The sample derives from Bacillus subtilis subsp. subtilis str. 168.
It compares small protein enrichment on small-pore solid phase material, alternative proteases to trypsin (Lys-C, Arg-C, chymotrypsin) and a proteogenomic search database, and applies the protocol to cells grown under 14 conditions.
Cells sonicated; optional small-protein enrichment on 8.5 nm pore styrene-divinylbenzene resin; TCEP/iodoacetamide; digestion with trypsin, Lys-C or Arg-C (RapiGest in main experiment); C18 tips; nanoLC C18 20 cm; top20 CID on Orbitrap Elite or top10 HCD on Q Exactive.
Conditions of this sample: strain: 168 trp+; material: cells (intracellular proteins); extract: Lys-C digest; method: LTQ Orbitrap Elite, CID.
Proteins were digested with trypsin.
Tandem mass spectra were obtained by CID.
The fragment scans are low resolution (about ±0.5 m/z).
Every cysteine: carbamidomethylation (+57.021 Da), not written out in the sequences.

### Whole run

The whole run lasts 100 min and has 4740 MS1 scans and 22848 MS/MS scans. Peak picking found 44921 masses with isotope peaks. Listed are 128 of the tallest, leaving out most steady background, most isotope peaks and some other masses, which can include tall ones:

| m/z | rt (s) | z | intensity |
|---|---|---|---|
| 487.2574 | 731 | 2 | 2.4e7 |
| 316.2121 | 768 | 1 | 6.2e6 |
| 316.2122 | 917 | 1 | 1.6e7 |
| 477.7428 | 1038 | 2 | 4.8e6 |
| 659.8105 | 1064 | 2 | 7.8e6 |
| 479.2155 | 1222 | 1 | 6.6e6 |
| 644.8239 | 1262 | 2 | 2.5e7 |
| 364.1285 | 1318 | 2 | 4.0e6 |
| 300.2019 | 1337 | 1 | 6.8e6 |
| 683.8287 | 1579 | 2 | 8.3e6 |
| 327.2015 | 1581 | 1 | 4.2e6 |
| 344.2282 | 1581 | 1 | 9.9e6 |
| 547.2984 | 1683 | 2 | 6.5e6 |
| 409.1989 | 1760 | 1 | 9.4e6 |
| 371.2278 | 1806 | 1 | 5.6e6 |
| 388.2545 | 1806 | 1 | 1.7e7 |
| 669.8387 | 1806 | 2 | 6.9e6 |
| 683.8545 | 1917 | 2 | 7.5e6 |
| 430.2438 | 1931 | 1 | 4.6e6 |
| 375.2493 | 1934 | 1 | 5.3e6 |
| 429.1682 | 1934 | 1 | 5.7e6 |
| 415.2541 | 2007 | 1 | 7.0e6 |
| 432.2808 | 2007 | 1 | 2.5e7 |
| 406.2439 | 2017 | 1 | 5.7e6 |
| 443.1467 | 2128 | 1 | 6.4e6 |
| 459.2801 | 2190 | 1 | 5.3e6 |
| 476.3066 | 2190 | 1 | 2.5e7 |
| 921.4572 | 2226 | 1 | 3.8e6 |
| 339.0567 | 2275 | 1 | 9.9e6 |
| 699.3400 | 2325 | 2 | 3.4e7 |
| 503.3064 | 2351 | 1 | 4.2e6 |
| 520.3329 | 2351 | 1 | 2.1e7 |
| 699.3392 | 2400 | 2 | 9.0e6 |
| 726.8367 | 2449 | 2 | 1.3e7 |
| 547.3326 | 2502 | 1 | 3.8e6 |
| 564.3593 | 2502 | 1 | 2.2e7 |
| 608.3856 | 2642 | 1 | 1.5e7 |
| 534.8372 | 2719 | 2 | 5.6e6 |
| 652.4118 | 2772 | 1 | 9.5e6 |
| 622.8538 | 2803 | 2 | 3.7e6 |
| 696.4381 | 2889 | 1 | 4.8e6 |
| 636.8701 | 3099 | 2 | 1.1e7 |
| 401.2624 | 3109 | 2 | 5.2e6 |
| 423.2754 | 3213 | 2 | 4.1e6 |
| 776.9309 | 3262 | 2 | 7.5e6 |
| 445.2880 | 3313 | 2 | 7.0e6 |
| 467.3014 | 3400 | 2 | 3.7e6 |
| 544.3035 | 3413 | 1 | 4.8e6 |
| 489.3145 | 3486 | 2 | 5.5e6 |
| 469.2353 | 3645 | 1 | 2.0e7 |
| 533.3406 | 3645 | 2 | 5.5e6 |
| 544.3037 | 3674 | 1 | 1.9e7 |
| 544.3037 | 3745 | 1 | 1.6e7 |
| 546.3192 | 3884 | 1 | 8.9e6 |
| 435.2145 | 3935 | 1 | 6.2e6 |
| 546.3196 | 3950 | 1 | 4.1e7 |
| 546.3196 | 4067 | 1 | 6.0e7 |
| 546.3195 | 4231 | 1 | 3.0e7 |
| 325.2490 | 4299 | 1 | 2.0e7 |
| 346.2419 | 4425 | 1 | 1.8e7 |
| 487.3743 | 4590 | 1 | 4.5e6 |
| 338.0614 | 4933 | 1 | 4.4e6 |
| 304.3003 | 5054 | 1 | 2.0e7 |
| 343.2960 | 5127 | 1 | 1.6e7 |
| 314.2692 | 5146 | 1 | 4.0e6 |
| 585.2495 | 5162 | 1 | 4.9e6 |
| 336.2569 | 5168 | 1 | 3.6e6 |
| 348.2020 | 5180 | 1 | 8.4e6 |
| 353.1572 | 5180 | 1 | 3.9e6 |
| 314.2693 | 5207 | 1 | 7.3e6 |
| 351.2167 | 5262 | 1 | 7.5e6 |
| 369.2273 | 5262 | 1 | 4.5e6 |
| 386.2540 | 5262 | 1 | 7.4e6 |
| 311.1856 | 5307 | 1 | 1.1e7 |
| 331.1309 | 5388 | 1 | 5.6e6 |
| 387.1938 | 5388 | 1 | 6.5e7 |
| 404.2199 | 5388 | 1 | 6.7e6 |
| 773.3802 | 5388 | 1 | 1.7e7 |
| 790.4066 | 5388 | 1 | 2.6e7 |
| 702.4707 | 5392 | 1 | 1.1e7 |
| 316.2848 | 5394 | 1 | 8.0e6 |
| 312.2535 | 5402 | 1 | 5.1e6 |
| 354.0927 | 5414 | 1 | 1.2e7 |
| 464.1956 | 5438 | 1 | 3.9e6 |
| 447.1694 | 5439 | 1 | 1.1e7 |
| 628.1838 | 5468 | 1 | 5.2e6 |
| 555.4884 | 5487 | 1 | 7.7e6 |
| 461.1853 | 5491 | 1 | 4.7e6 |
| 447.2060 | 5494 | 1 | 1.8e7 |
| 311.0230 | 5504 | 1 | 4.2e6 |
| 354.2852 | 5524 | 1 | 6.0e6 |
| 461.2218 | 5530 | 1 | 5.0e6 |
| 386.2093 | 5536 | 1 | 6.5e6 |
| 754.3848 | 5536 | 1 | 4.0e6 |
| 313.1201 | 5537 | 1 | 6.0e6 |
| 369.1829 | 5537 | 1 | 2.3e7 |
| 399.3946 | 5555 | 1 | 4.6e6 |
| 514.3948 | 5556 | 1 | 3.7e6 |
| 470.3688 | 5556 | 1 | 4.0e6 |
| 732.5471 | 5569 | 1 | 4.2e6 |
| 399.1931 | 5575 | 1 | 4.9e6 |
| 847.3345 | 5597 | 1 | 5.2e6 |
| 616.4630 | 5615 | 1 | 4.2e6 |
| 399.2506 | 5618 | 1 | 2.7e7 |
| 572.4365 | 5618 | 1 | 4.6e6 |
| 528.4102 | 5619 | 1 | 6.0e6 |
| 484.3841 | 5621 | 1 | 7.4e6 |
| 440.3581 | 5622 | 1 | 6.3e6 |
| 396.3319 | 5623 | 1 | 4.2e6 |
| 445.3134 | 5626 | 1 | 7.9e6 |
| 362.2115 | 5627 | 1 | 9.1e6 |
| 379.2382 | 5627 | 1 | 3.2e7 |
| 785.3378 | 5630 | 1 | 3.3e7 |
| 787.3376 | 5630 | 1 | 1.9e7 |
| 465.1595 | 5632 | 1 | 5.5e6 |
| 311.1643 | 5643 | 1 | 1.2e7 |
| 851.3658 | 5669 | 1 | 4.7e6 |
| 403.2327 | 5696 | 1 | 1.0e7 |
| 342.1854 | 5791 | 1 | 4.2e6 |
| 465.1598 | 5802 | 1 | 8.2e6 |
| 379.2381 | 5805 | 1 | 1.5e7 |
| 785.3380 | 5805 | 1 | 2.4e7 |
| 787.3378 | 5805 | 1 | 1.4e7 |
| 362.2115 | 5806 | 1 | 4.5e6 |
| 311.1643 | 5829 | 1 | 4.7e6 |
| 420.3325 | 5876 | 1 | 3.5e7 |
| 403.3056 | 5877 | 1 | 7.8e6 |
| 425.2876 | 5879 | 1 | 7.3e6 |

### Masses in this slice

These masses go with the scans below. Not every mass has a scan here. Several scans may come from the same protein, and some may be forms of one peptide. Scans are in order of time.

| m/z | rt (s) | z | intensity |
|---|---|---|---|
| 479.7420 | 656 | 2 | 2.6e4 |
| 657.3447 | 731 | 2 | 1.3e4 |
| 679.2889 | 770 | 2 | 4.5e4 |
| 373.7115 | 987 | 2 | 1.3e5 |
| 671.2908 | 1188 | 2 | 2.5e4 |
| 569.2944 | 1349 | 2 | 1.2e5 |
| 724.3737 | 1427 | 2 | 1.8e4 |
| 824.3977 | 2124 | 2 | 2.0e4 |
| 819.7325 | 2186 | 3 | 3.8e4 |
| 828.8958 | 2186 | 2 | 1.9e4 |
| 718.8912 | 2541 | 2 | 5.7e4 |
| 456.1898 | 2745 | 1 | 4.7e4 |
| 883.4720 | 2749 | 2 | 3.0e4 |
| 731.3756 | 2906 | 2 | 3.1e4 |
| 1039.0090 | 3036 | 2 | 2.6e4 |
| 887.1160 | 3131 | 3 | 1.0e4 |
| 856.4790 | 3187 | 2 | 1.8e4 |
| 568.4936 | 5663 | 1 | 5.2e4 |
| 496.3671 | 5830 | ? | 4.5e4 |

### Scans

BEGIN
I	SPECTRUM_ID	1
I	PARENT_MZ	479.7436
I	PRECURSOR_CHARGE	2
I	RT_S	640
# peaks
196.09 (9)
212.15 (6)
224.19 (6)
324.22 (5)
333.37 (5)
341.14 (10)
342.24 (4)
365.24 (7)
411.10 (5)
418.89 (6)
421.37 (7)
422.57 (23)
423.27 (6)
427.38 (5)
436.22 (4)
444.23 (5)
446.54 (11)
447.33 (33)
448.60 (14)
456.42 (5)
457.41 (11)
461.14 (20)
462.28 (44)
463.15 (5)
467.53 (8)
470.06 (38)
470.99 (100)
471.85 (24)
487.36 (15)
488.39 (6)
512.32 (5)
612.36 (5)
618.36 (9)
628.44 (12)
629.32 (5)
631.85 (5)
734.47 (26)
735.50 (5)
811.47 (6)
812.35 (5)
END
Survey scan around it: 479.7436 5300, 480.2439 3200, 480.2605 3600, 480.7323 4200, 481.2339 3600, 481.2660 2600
Best hit: NPEMPSRK [75%]
Peak labels: y(4)+ (487.36), y(5)+ (618.36), b(2)+ (212.15), b(3)+ (341.14), b(7)+ (812.35), b(3)-NH3+ (324.22), a(4)+ (444.23), prec-H2O++ (470.99), y(4)+ 13C (488.39)

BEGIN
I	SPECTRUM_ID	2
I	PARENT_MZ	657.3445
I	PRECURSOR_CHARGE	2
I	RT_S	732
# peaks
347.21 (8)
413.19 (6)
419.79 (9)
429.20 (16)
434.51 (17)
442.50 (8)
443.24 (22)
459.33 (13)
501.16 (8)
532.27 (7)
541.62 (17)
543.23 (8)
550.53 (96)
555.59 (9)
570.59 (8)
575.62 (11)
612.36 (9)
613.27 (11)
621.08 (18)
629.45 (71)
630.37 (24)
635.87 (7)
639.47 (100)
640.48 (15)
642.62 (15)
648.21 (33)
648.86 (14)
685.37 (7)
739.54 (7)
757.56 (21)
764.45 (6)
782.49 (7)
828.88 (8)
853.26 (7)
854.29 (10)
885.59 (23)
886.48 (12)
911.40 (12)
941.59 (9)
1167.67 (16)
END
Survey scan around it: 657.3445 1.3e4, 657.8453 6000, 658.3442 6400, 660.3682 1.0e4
Best hit: VDVDQQPARGTK [99%]
Peak labels: y(5)+ (532.27), y(6)+ (629.45), y(7)+ (757.56), y(8)+ (885.59), y(9)++ (501.16), y(10)++ (550.53), b(4)+ (429.20), b(6)+ (685.37), b(7)+ (782.49), b(11)+ (1167.67), y(6)-NH3+ (612.36), y(7)-H2O+ (739.54), y(8)-H2O++ (434.51), b(7)-H2O+ (764.45), y(8)++ or y(4)-H2O+ (443.24), prec-H2O++ (648.21), y(6)+ 13C (630.37), y(8)+ 13C (886.48)

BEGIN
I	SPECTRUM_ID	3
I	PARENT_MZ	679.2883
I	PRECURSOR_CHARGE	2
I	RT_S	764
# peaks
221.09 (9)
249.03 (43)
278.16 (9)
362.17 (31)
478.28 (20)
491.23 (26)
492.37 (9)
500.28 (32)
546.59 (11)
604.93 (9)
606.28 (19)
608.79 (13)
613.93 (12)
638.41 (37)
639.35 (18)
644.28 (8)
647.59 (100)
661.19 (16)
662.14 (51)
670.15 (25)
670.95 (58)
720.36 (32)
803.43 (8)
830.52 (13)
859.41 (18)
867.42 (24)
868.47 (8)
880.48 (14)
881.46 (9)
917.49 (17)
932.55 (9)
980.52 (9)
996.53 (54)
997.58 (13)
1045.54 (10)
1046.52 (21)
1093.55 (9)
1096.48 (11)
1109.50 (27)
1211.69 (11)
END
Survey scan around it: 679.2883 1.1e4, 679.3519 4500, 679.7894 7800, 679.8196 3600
Best hit: [Gln->pyro-Glu]-QHIEM[Oxidation]NQSEDK [99%]
Peak labels: y(4)+ (478.28), y(5)+ (606.28), y(6)+ (720.36), y(7)+ (867.42), y(8)+ (996.53), y(9)+ (1109.50), b(2)+ (249.03), b(3)+ (362.17), b(4)+ (491.23), b(5)+ (638.41), b(7)+ (880.48), b(9)+ (1096.48), a(2)+ (221.09), prec-H2O++ (670.15), b(4)+ 13C (492.37), b(5)+ 13C (639.35), y(7)+ 13C (868.47), b(7)+ 13C (881.46), y(8)+ 13C (997.58)

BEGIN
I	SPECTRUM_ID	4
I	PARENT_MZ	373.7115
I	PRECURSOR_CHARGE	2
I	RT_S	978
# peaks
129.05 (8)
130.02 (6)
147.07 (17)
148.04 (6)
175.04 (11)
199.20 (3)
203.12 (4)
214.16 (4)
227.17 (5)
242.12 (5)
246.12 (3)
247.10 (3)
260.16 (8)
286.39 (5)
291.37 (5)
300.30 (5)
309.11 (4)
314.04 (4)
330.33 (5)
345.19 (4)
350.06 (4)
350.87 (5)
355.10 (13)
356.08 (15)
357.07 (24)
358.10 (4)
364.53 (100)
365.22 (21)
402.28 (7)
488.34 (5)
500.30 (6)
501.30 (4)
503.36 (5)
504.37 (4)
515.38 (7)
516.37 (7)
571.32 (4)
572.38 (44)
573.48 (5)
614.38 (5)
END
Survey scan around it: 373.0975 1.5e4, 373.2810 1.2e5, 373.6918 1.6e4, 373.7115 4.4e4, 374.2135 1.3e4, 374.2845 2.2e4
Best hit: KESGVAR [75%]
Peak labels: y(1)+ (175.04), y(2)+ (246.12), b(6)+ (572.38), prec-H2O++ (364.53), b(6)+ 13C (573.48)

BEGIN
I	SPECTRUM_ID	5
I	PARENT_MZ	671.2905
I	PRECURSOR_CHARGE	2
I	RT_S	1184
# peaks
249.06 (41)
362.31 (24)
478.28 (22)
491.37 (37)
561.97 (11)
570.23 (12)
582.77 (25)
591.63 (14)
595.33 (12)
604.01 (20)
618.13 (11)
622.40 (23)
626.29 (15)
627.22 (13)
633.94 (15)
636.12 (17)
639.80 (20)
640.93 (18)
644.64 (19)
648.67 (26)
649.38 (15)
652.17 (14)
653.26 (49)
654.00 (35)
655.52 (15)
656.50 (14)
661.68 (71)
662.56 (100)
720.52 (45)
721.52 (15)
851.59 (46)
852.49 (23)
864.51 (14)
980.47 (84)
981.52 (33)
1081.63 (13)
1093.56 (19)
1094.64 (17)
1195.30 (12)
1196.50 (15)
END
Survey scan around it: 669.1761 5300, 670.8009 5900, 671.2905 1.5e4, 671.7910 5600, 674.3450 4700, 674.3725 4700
Against scan 3, the neutral mass is about 16.00 Da lighter. The peaks in common include scan 3's b(2)+, b(3)+, b(4)+, y(4)+ and y(6)+. Shifted by that mass: scan 3's b(5)+ to 622.40, b(7)+ to 864.51, y(7)+ to 851.59, y(8)+ to 980.47, y(9)+ to 1093.56.
Best hit: [Gln->pyro-Glu]-QHIEMNQSEDK [99%]
Peak labels: y(4)+ (478.28), y(6)+ (720.52), y(7)+ (851.59), y(8)+ (980.47), y(9)+ (1093.56), b(2)+ (249.06), b(3)+ (362.31), b(4)+ (491.37), b(5)+ (622.40), b(7)+ (864.51), prec-H2O++ (662.56), y(6)+ 13C (721.52), y(7)+ 13C (852.49), y(8)+ 13C (981.52)

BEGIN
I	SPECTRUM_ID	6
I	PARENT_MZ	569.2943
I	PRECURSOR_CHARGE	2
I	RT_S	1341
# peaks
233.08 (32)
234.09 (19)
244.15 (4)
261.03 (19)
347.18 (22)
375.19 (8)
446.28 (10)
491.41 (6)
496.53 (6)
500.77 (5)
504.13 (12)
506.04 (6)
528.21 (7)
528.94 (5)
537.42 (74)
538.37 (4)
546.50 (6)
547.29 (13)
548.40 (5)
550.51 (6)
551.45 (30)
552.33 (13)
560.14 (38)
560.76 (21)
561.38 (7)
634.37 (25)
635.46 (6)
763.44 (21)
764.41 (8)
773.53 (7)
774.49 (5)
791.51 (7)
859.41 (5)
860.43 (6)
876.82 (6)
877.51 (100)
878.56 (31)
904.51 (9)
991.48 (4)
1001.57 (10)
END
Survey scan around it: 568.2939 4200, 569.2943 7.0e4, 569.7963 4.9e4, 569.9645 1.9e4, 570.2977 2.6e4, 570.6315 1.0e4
Best hit: M[Oxidation]INESTVLSK [99%]
Peak labels: y(2)+ (234.09), y(4)+ (446.28), y(5)+ (547.29), y(6)+ (634.37), y(7)+ (763.44), y(8)+ (877.51), b(2)+ (261.03), b(3)+ (375.19), b(4)+ (504.13), b(8)+ (904.51), b(9)+ (991.48), y(8)-H2O+ (859.41), y(8)-NH3+ (860.43), a(2)+ (233.08), y(3)+ or a(3)+ (347.18), prec-H2O++ (560.14), y(5)+ 13C (548.40), y(6)+ 13C (635.46), y(7)+ 13C (764.41), y(8)+ 13C (878.56)

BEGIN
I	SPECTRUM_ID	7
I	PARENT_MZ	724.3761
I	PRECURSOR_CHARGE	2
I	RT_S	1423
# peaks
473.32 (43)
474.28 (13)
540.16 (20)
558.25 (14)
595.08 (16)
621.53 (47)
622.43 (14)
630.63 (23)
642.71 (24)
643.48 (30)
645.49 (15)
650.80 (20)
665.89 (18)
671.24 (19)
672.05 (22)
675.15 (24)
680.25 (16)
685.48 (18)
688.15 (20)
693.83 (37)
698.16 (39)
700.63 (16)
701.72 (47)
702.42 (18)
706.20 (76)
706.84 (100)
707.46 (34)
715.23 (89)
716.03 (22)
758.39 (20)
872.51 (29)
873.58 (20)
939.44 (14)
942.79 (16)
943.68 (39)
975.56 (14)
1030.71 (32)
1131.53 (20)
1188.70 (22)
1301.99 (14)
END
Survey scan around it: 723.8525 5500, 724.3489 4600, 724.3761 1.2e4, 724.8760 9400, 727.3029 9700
Best hit: STQTSANDAVNVIK [99%]
Peak labels: y(4)+ (473.32), y(6)+ (643.48), y(7)+ (758.39), y(8)+ (872.51), y(9)+ (943.68), y(10)+ (1030.71), y(11)+ (1131.53), y(12)++ (630.63), b(10)+ (975.56), b(12)+ (1188.70), b(6)-H2O+ (558.25), prec-H2O++ (715.23), y(4)+ 13C (474.28), y(8)+ 13C (873.58)

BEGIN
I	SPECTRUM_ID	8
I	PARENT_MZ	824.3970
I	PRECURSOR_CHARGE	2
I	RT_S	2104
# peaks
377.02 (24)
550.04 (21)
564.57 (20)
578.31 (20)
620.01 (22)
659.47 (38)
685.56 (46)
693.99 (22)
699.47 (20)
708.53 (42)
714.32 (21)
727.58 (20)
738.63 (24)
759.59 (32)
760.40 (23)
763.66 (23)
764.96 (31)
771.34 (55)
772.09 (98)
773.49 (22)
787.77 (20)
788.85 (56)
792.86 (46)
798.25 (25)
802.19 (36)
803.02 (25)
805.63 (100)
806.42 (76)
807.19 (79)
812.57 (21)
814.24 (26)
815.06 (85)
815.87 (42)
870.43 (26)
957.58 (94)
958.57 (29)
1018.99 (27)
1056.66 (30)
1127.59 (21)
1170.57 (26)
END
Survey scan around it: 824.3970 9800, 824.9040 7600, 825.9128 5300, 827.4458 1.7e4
Best hit: YDLEAVSVGHVTDDK [99%]
Peak labels: y(3)+ (377.02), y(6)+ (714.32), y(7)+ (771.34), y(8)+ (870.43), y(9)+ (957.58), y(10)+ (1056.66), y(11)+ (1127.59), y(11)++ (564.57), y(13)++ (685.56), b(11)+ (1170.57), b(13)++ (693.99), y(12)-H2O++ (620.01), prec-H2O++ (815.06), y(9)+ 13C (958.57)

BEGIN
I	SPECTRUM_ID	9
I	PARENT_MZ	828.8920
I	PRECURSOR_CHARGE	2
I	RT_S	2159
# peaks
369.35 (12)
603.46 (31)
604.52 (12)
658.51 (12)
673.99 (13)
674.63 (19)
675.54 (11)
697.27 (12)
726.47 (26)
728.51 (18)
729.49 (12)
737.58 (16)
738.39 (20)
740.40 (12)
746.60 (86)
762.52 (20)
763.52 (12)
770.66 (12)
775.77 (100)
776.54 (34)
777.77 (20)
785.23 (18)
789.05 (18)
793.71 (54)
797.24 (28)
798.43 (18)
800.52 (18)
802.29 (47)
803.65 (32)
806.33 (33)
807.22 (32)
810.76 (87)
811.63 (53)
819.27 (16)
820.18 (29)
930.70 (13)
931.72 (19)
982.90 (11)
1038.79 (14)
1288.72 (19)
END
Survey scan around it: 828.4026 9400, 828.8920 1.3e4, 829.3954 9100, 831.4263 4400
Best hit: RLVSFAEQNM[Oxidation]GGGQF [90%]
Peak labels: y(7)+ (726.47), y(12)+ (1288.72), b(3)+ (369.35), b(5)+ (603.46), b(6)+ (674.63), b(7)+ (803.65), b(8)+ (931.72), b(14)++ (746.60), prec-H2O++ (820.18), b(5)+ 13C (604.52)

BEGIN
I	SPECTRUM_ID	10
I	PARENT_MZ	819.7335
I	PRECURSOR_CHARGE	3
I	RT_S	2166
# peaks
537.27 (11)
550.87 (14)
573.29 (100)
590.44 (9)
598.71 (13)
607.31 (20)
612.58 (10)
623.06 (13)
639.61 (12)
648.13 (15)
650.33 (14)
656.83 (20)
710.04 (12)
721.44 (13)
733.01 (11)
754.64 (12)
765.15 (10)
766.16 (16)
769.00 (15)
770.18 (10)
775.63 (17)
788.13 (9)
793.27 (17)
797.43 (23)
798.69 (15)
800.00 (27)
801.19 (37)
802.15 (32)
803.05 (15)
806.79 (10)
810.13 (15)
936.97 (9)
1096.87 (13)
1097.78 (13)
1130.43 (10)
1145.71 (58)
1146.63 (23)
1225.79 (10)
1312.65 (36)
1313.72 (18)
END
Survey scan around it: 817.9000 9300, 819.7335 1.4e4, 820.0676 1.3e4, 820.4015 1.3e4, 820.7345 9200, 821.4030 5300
Best hit: ANNNSGNSNNLLVPGAAQAIDQM[Oxidation]K [90%]
Peak labels: y(4)+ (537.27), y(5)+ (650.33), y(6)+ (721.44), y(11)+ (1145.71), y(11)++ (573.29), y(12)++ (623.06), y(15)++ (793.27), b(12)++ (607.31), b(13)+ (1312.65), b(13)++ (656.83), y(11)+ 13C (1146.63), b(13)+ 13C (1313.72)

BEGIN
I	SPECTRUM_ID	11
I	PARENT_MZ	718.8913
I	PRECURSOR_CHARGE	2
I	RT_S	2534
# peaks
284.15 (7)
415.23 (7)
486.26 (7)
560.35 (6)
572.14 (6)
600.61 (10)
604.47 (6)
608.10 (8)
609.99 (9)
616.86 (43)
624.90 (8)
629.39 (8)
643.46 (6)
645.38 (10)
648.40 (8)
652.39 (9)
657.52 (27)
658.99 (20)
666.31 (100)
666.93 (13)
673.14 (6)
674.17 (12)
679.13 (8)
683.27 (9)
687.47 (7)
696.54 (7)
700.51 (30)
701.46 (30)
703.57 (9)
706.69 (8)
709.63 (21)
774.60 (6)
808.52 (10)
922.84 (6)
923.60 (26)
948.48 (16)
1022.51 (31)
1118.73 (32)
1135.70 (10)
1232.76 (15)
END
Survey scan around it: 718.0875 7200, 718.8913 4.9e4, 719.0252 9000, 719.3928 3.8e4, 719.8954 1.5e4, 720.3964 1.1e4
Best hit: STIIVDYRGLNVS [99%]
Peak labels: y(6)+ (645.38), y(7)+ (808.52), y(8)+ (923.60), y(9)+ (1022.51), y(10)+ (1135.70), y(11)++ (624.90), b(6)+ (629.39), b(8)+ (948.48), b(10)+ (1118.73), b(11)+ (1232.76), b(11)++ (616.86), b(3)-H2O+ (284.15), b(7)-H2O+ (774.60), a(5)+ (486.26), b(12)++ or y(12)-H2O++ (666.31)

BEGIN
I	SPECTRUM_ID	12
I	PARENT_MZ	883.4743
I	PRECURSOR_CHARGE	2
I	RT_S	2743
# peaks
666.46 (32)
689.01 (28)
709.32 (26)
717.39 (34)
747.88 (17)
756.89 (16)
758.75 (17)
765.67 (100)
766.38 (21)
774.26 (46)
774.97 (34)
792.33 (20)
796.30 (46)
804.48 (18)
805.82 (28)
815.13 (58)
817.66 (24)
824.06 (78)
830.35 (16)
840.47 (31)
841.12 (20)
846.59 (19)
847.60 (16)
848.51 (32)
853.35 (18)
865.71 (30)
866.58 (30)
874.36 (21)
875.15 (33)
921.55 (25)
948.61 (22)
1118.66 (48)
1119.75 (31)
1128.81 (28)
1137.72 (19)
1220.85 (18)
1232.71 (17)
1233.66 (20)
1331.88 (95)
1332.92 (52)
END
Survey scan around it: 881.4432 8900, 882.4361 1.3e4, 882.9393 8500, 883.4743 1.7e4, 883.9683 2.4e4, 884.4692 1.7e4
Against scan 11, the neutral mass is about 329.17 Da heavier. Shared peaks include scan 11's b(8)+, b(10)+ and b(11)+. Shifted by that mass: that scan's y(7)+ to 1137.72 (y(10)+ here).
Best hit: STIIVDYRGLNVSEVT [99%]
Peak labels: y(10)+ (1137.72), b(7)+ (792.33), b(8)+ (948.61), b(10)+ (1118.66), b(11)+ (1232.71), b(12)+ (1331.88), b(12)++ (666.46), b(15)++ (824.06), prec-H2O++ (874.36), b(10)+ 13C (1119.75), b(12)+ 13C (1332.92)

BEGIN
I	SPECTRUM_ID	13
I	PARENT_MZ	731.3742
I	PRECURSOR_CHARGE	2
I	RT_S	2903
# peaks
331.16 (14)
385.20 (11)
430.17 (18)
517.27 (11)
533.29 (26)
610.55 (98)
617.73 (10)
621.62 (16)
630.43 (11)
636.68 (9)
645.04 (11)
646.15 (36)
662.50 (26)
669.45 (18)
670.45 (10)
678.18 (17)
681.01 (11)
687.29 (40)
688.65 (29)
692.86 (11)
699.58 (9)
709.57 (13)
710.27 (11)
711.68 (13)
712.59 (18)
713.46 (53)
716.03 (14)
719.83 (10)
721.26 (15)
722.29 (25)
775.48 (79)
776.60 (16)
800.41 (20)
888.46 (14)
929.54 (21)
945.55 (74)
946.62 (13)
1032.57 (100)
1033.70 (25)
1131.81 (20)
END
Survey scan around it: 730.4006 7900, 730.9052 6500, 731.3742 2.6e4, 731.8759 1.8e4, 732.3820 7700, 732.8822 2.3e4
Best hit: SDQVSGIIESIEGK [99%]
Peak labels: y(5)+ (533.29), y(7)+ (775.48), y(8)+ (888.46), y(9)+ (945.55), y(10)+ (1032.57), y(12)++ (630.43), b(3)+ (331.16), b(4)+ (430.17), b(5)+ (517.27), b(7)+ (687.29), b(8)+ (800.41), b(9)+ (929.54), prec-H2O++ (722.29), y(7)+ 13C (776.60), y(9)+ 13C (946.62), y(10)+ 13C (1033.70)

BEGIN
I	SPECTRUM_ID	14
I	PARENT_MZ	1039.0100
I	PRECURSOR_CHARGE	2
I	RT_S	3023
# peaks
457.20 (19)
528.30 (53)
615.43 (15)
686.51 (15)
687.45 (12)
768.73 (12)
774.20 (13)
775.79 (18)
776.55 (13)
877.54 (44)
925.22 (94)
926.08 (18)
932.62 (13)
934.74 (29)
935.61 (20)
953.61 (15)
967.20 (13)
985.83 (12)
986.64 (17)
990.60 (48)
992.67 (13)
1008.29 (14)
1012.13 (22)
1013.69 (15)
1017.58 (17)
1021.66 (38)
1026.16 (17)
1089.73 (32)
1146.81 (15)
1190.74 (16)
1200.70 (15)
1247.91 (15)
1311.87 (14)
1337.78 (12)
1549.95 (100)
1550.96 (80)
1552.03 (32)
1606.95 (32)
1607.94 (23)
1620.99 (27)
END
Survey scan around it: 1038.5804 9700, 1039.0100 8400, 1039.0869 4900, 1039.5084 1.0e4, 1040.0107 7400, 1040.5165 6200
Best hit: none found

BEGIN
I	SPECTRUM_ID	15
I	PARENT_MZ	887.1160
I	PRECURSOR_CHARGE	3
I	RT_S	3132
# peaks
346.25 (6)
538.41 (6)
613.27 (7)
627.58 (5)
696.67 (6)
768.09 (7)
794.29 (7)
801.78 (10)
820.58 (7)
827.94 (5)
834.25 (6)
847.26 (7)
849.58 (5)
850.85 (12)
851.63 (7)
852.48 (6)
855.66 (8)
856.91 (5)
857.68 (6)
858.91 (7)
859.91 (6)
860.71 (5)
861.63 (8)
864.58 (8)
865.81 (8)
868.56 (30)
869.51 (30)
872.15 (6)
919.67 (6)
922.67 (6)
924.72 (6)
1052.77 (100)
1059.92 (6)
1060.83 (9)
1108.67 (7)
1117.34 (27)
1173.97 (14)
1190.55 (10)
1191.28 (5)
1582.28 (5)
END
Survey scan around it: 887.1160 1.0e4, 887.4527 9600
Best hit: SIIIEPGITLNEM[Oxidation]ASDIYNHIDGK [60%]
Peak labels: y(15)++ (868.56), y(16)+++ (613.27), y(19)++ (1052.77), y(20)++ (1117.34), y(21)++ (1173.97), y(22)+++ (820.58), b(9)+ (924.72), b(16)++ (850.85)

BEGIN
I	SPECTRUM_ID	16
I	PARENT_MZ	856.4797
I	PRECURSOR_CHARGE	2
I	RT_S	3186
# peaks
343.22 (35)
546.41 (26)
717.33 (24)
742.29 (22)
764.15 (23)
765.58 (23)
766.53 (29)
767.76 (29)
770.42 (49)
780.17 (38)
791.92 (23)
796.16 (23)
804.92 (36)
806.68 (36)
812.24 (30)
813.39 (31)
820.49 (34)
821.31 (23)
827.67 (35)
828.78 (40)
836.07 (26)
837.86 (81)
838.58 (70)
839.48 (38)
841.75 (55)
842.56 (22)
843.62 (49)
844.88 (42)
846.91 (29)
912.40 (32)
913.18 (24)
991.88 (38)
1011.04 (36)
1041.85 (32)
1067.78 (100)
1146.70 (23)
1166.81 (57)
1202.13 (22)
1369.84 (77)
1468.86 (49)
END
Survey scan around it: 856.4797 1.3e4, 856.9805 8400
Best hit: DSTELVGNEIVLVVPK [90%]
Peak labels: y(3)+ (343.22), y(7)+ (767.76), y(10)+ (1067.78), y(11)+ (1166.81), b(5)+ (546.41), b(13)+ (1369.84), b(14)+ (1468.86)

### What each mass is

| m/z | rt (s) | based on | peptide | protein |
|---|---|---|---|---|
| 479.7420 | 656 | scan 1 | NPEMPSRK (uncertain) | yxbA, if the peptide is right |
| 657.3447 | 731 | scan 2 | VDVDQQPARGTK | pyc |
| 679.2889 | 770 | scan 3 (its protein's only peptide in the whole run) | [Gln->pyro-Glu]-QHIEM[Oxidation]NQSEDK | yvfG (rests on one peptide) |
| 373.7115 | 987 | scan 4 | KESGVAR (uncertain) | yvgN, if the peptide is right |
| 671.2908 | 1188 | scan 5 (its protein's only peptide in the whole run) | [Gln->pyro-Glu]-QHIEMNQSEDK | yvfG (rests on one peptide) |
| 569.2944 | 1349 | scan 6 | M[Oxidation]INESTVLSK | yxbA |
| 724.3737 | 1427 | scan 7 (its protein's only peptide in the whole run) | STQTSANDAVNVIK | mdxE (rests on one peptide) |
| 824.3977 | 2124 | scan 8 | YDLEAVSVGHVTDDK | purL |
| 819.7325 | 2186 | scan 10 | ANNNSGNSNNLLVPGAAQAIDQM[Oxidation]K | sspA |
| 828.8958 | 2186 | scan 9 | RLVSFAEQNM[Oxidation]GGGQF | sspA (or a close relative) |
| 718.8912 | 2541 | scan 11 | STIIVDYRGLNVS | rplJ |
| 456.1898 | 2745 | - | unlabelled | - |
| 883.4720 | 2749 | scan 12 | STIIVDYRGLNVSEVT | rplJ |
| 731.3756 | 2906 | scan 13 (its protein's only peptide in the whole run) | SDQVSGIIESIEGK | yxiB (rests on one peptide) |
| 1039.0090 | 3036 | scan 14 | unlabelled | - |
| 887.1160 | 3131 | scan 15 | SIIIEPGITLNEM[Oxidation]ASDIYNHIDGK (uncertain) | yxbA, if the peptide is right |
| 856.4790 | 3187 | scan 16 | DSTELVGNEIVLVVPK | yvgL |
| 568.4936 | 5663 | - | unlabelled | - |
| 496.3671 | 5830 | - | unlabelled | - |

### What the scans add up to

- Scans 9 and 10: 2 peptides of Small, acid-soluble spore protein A (sspA, P04831). These scans cover residues 2-25 and 55-69 of its 69 residues. 1 of the peptides could also come from a close relative.
- Scans 11 and 12: 2 peptides of Large ribosomal subunit protein uL10 (rplJ, P42923). These scans cover residues 24-39 of its 166 residues.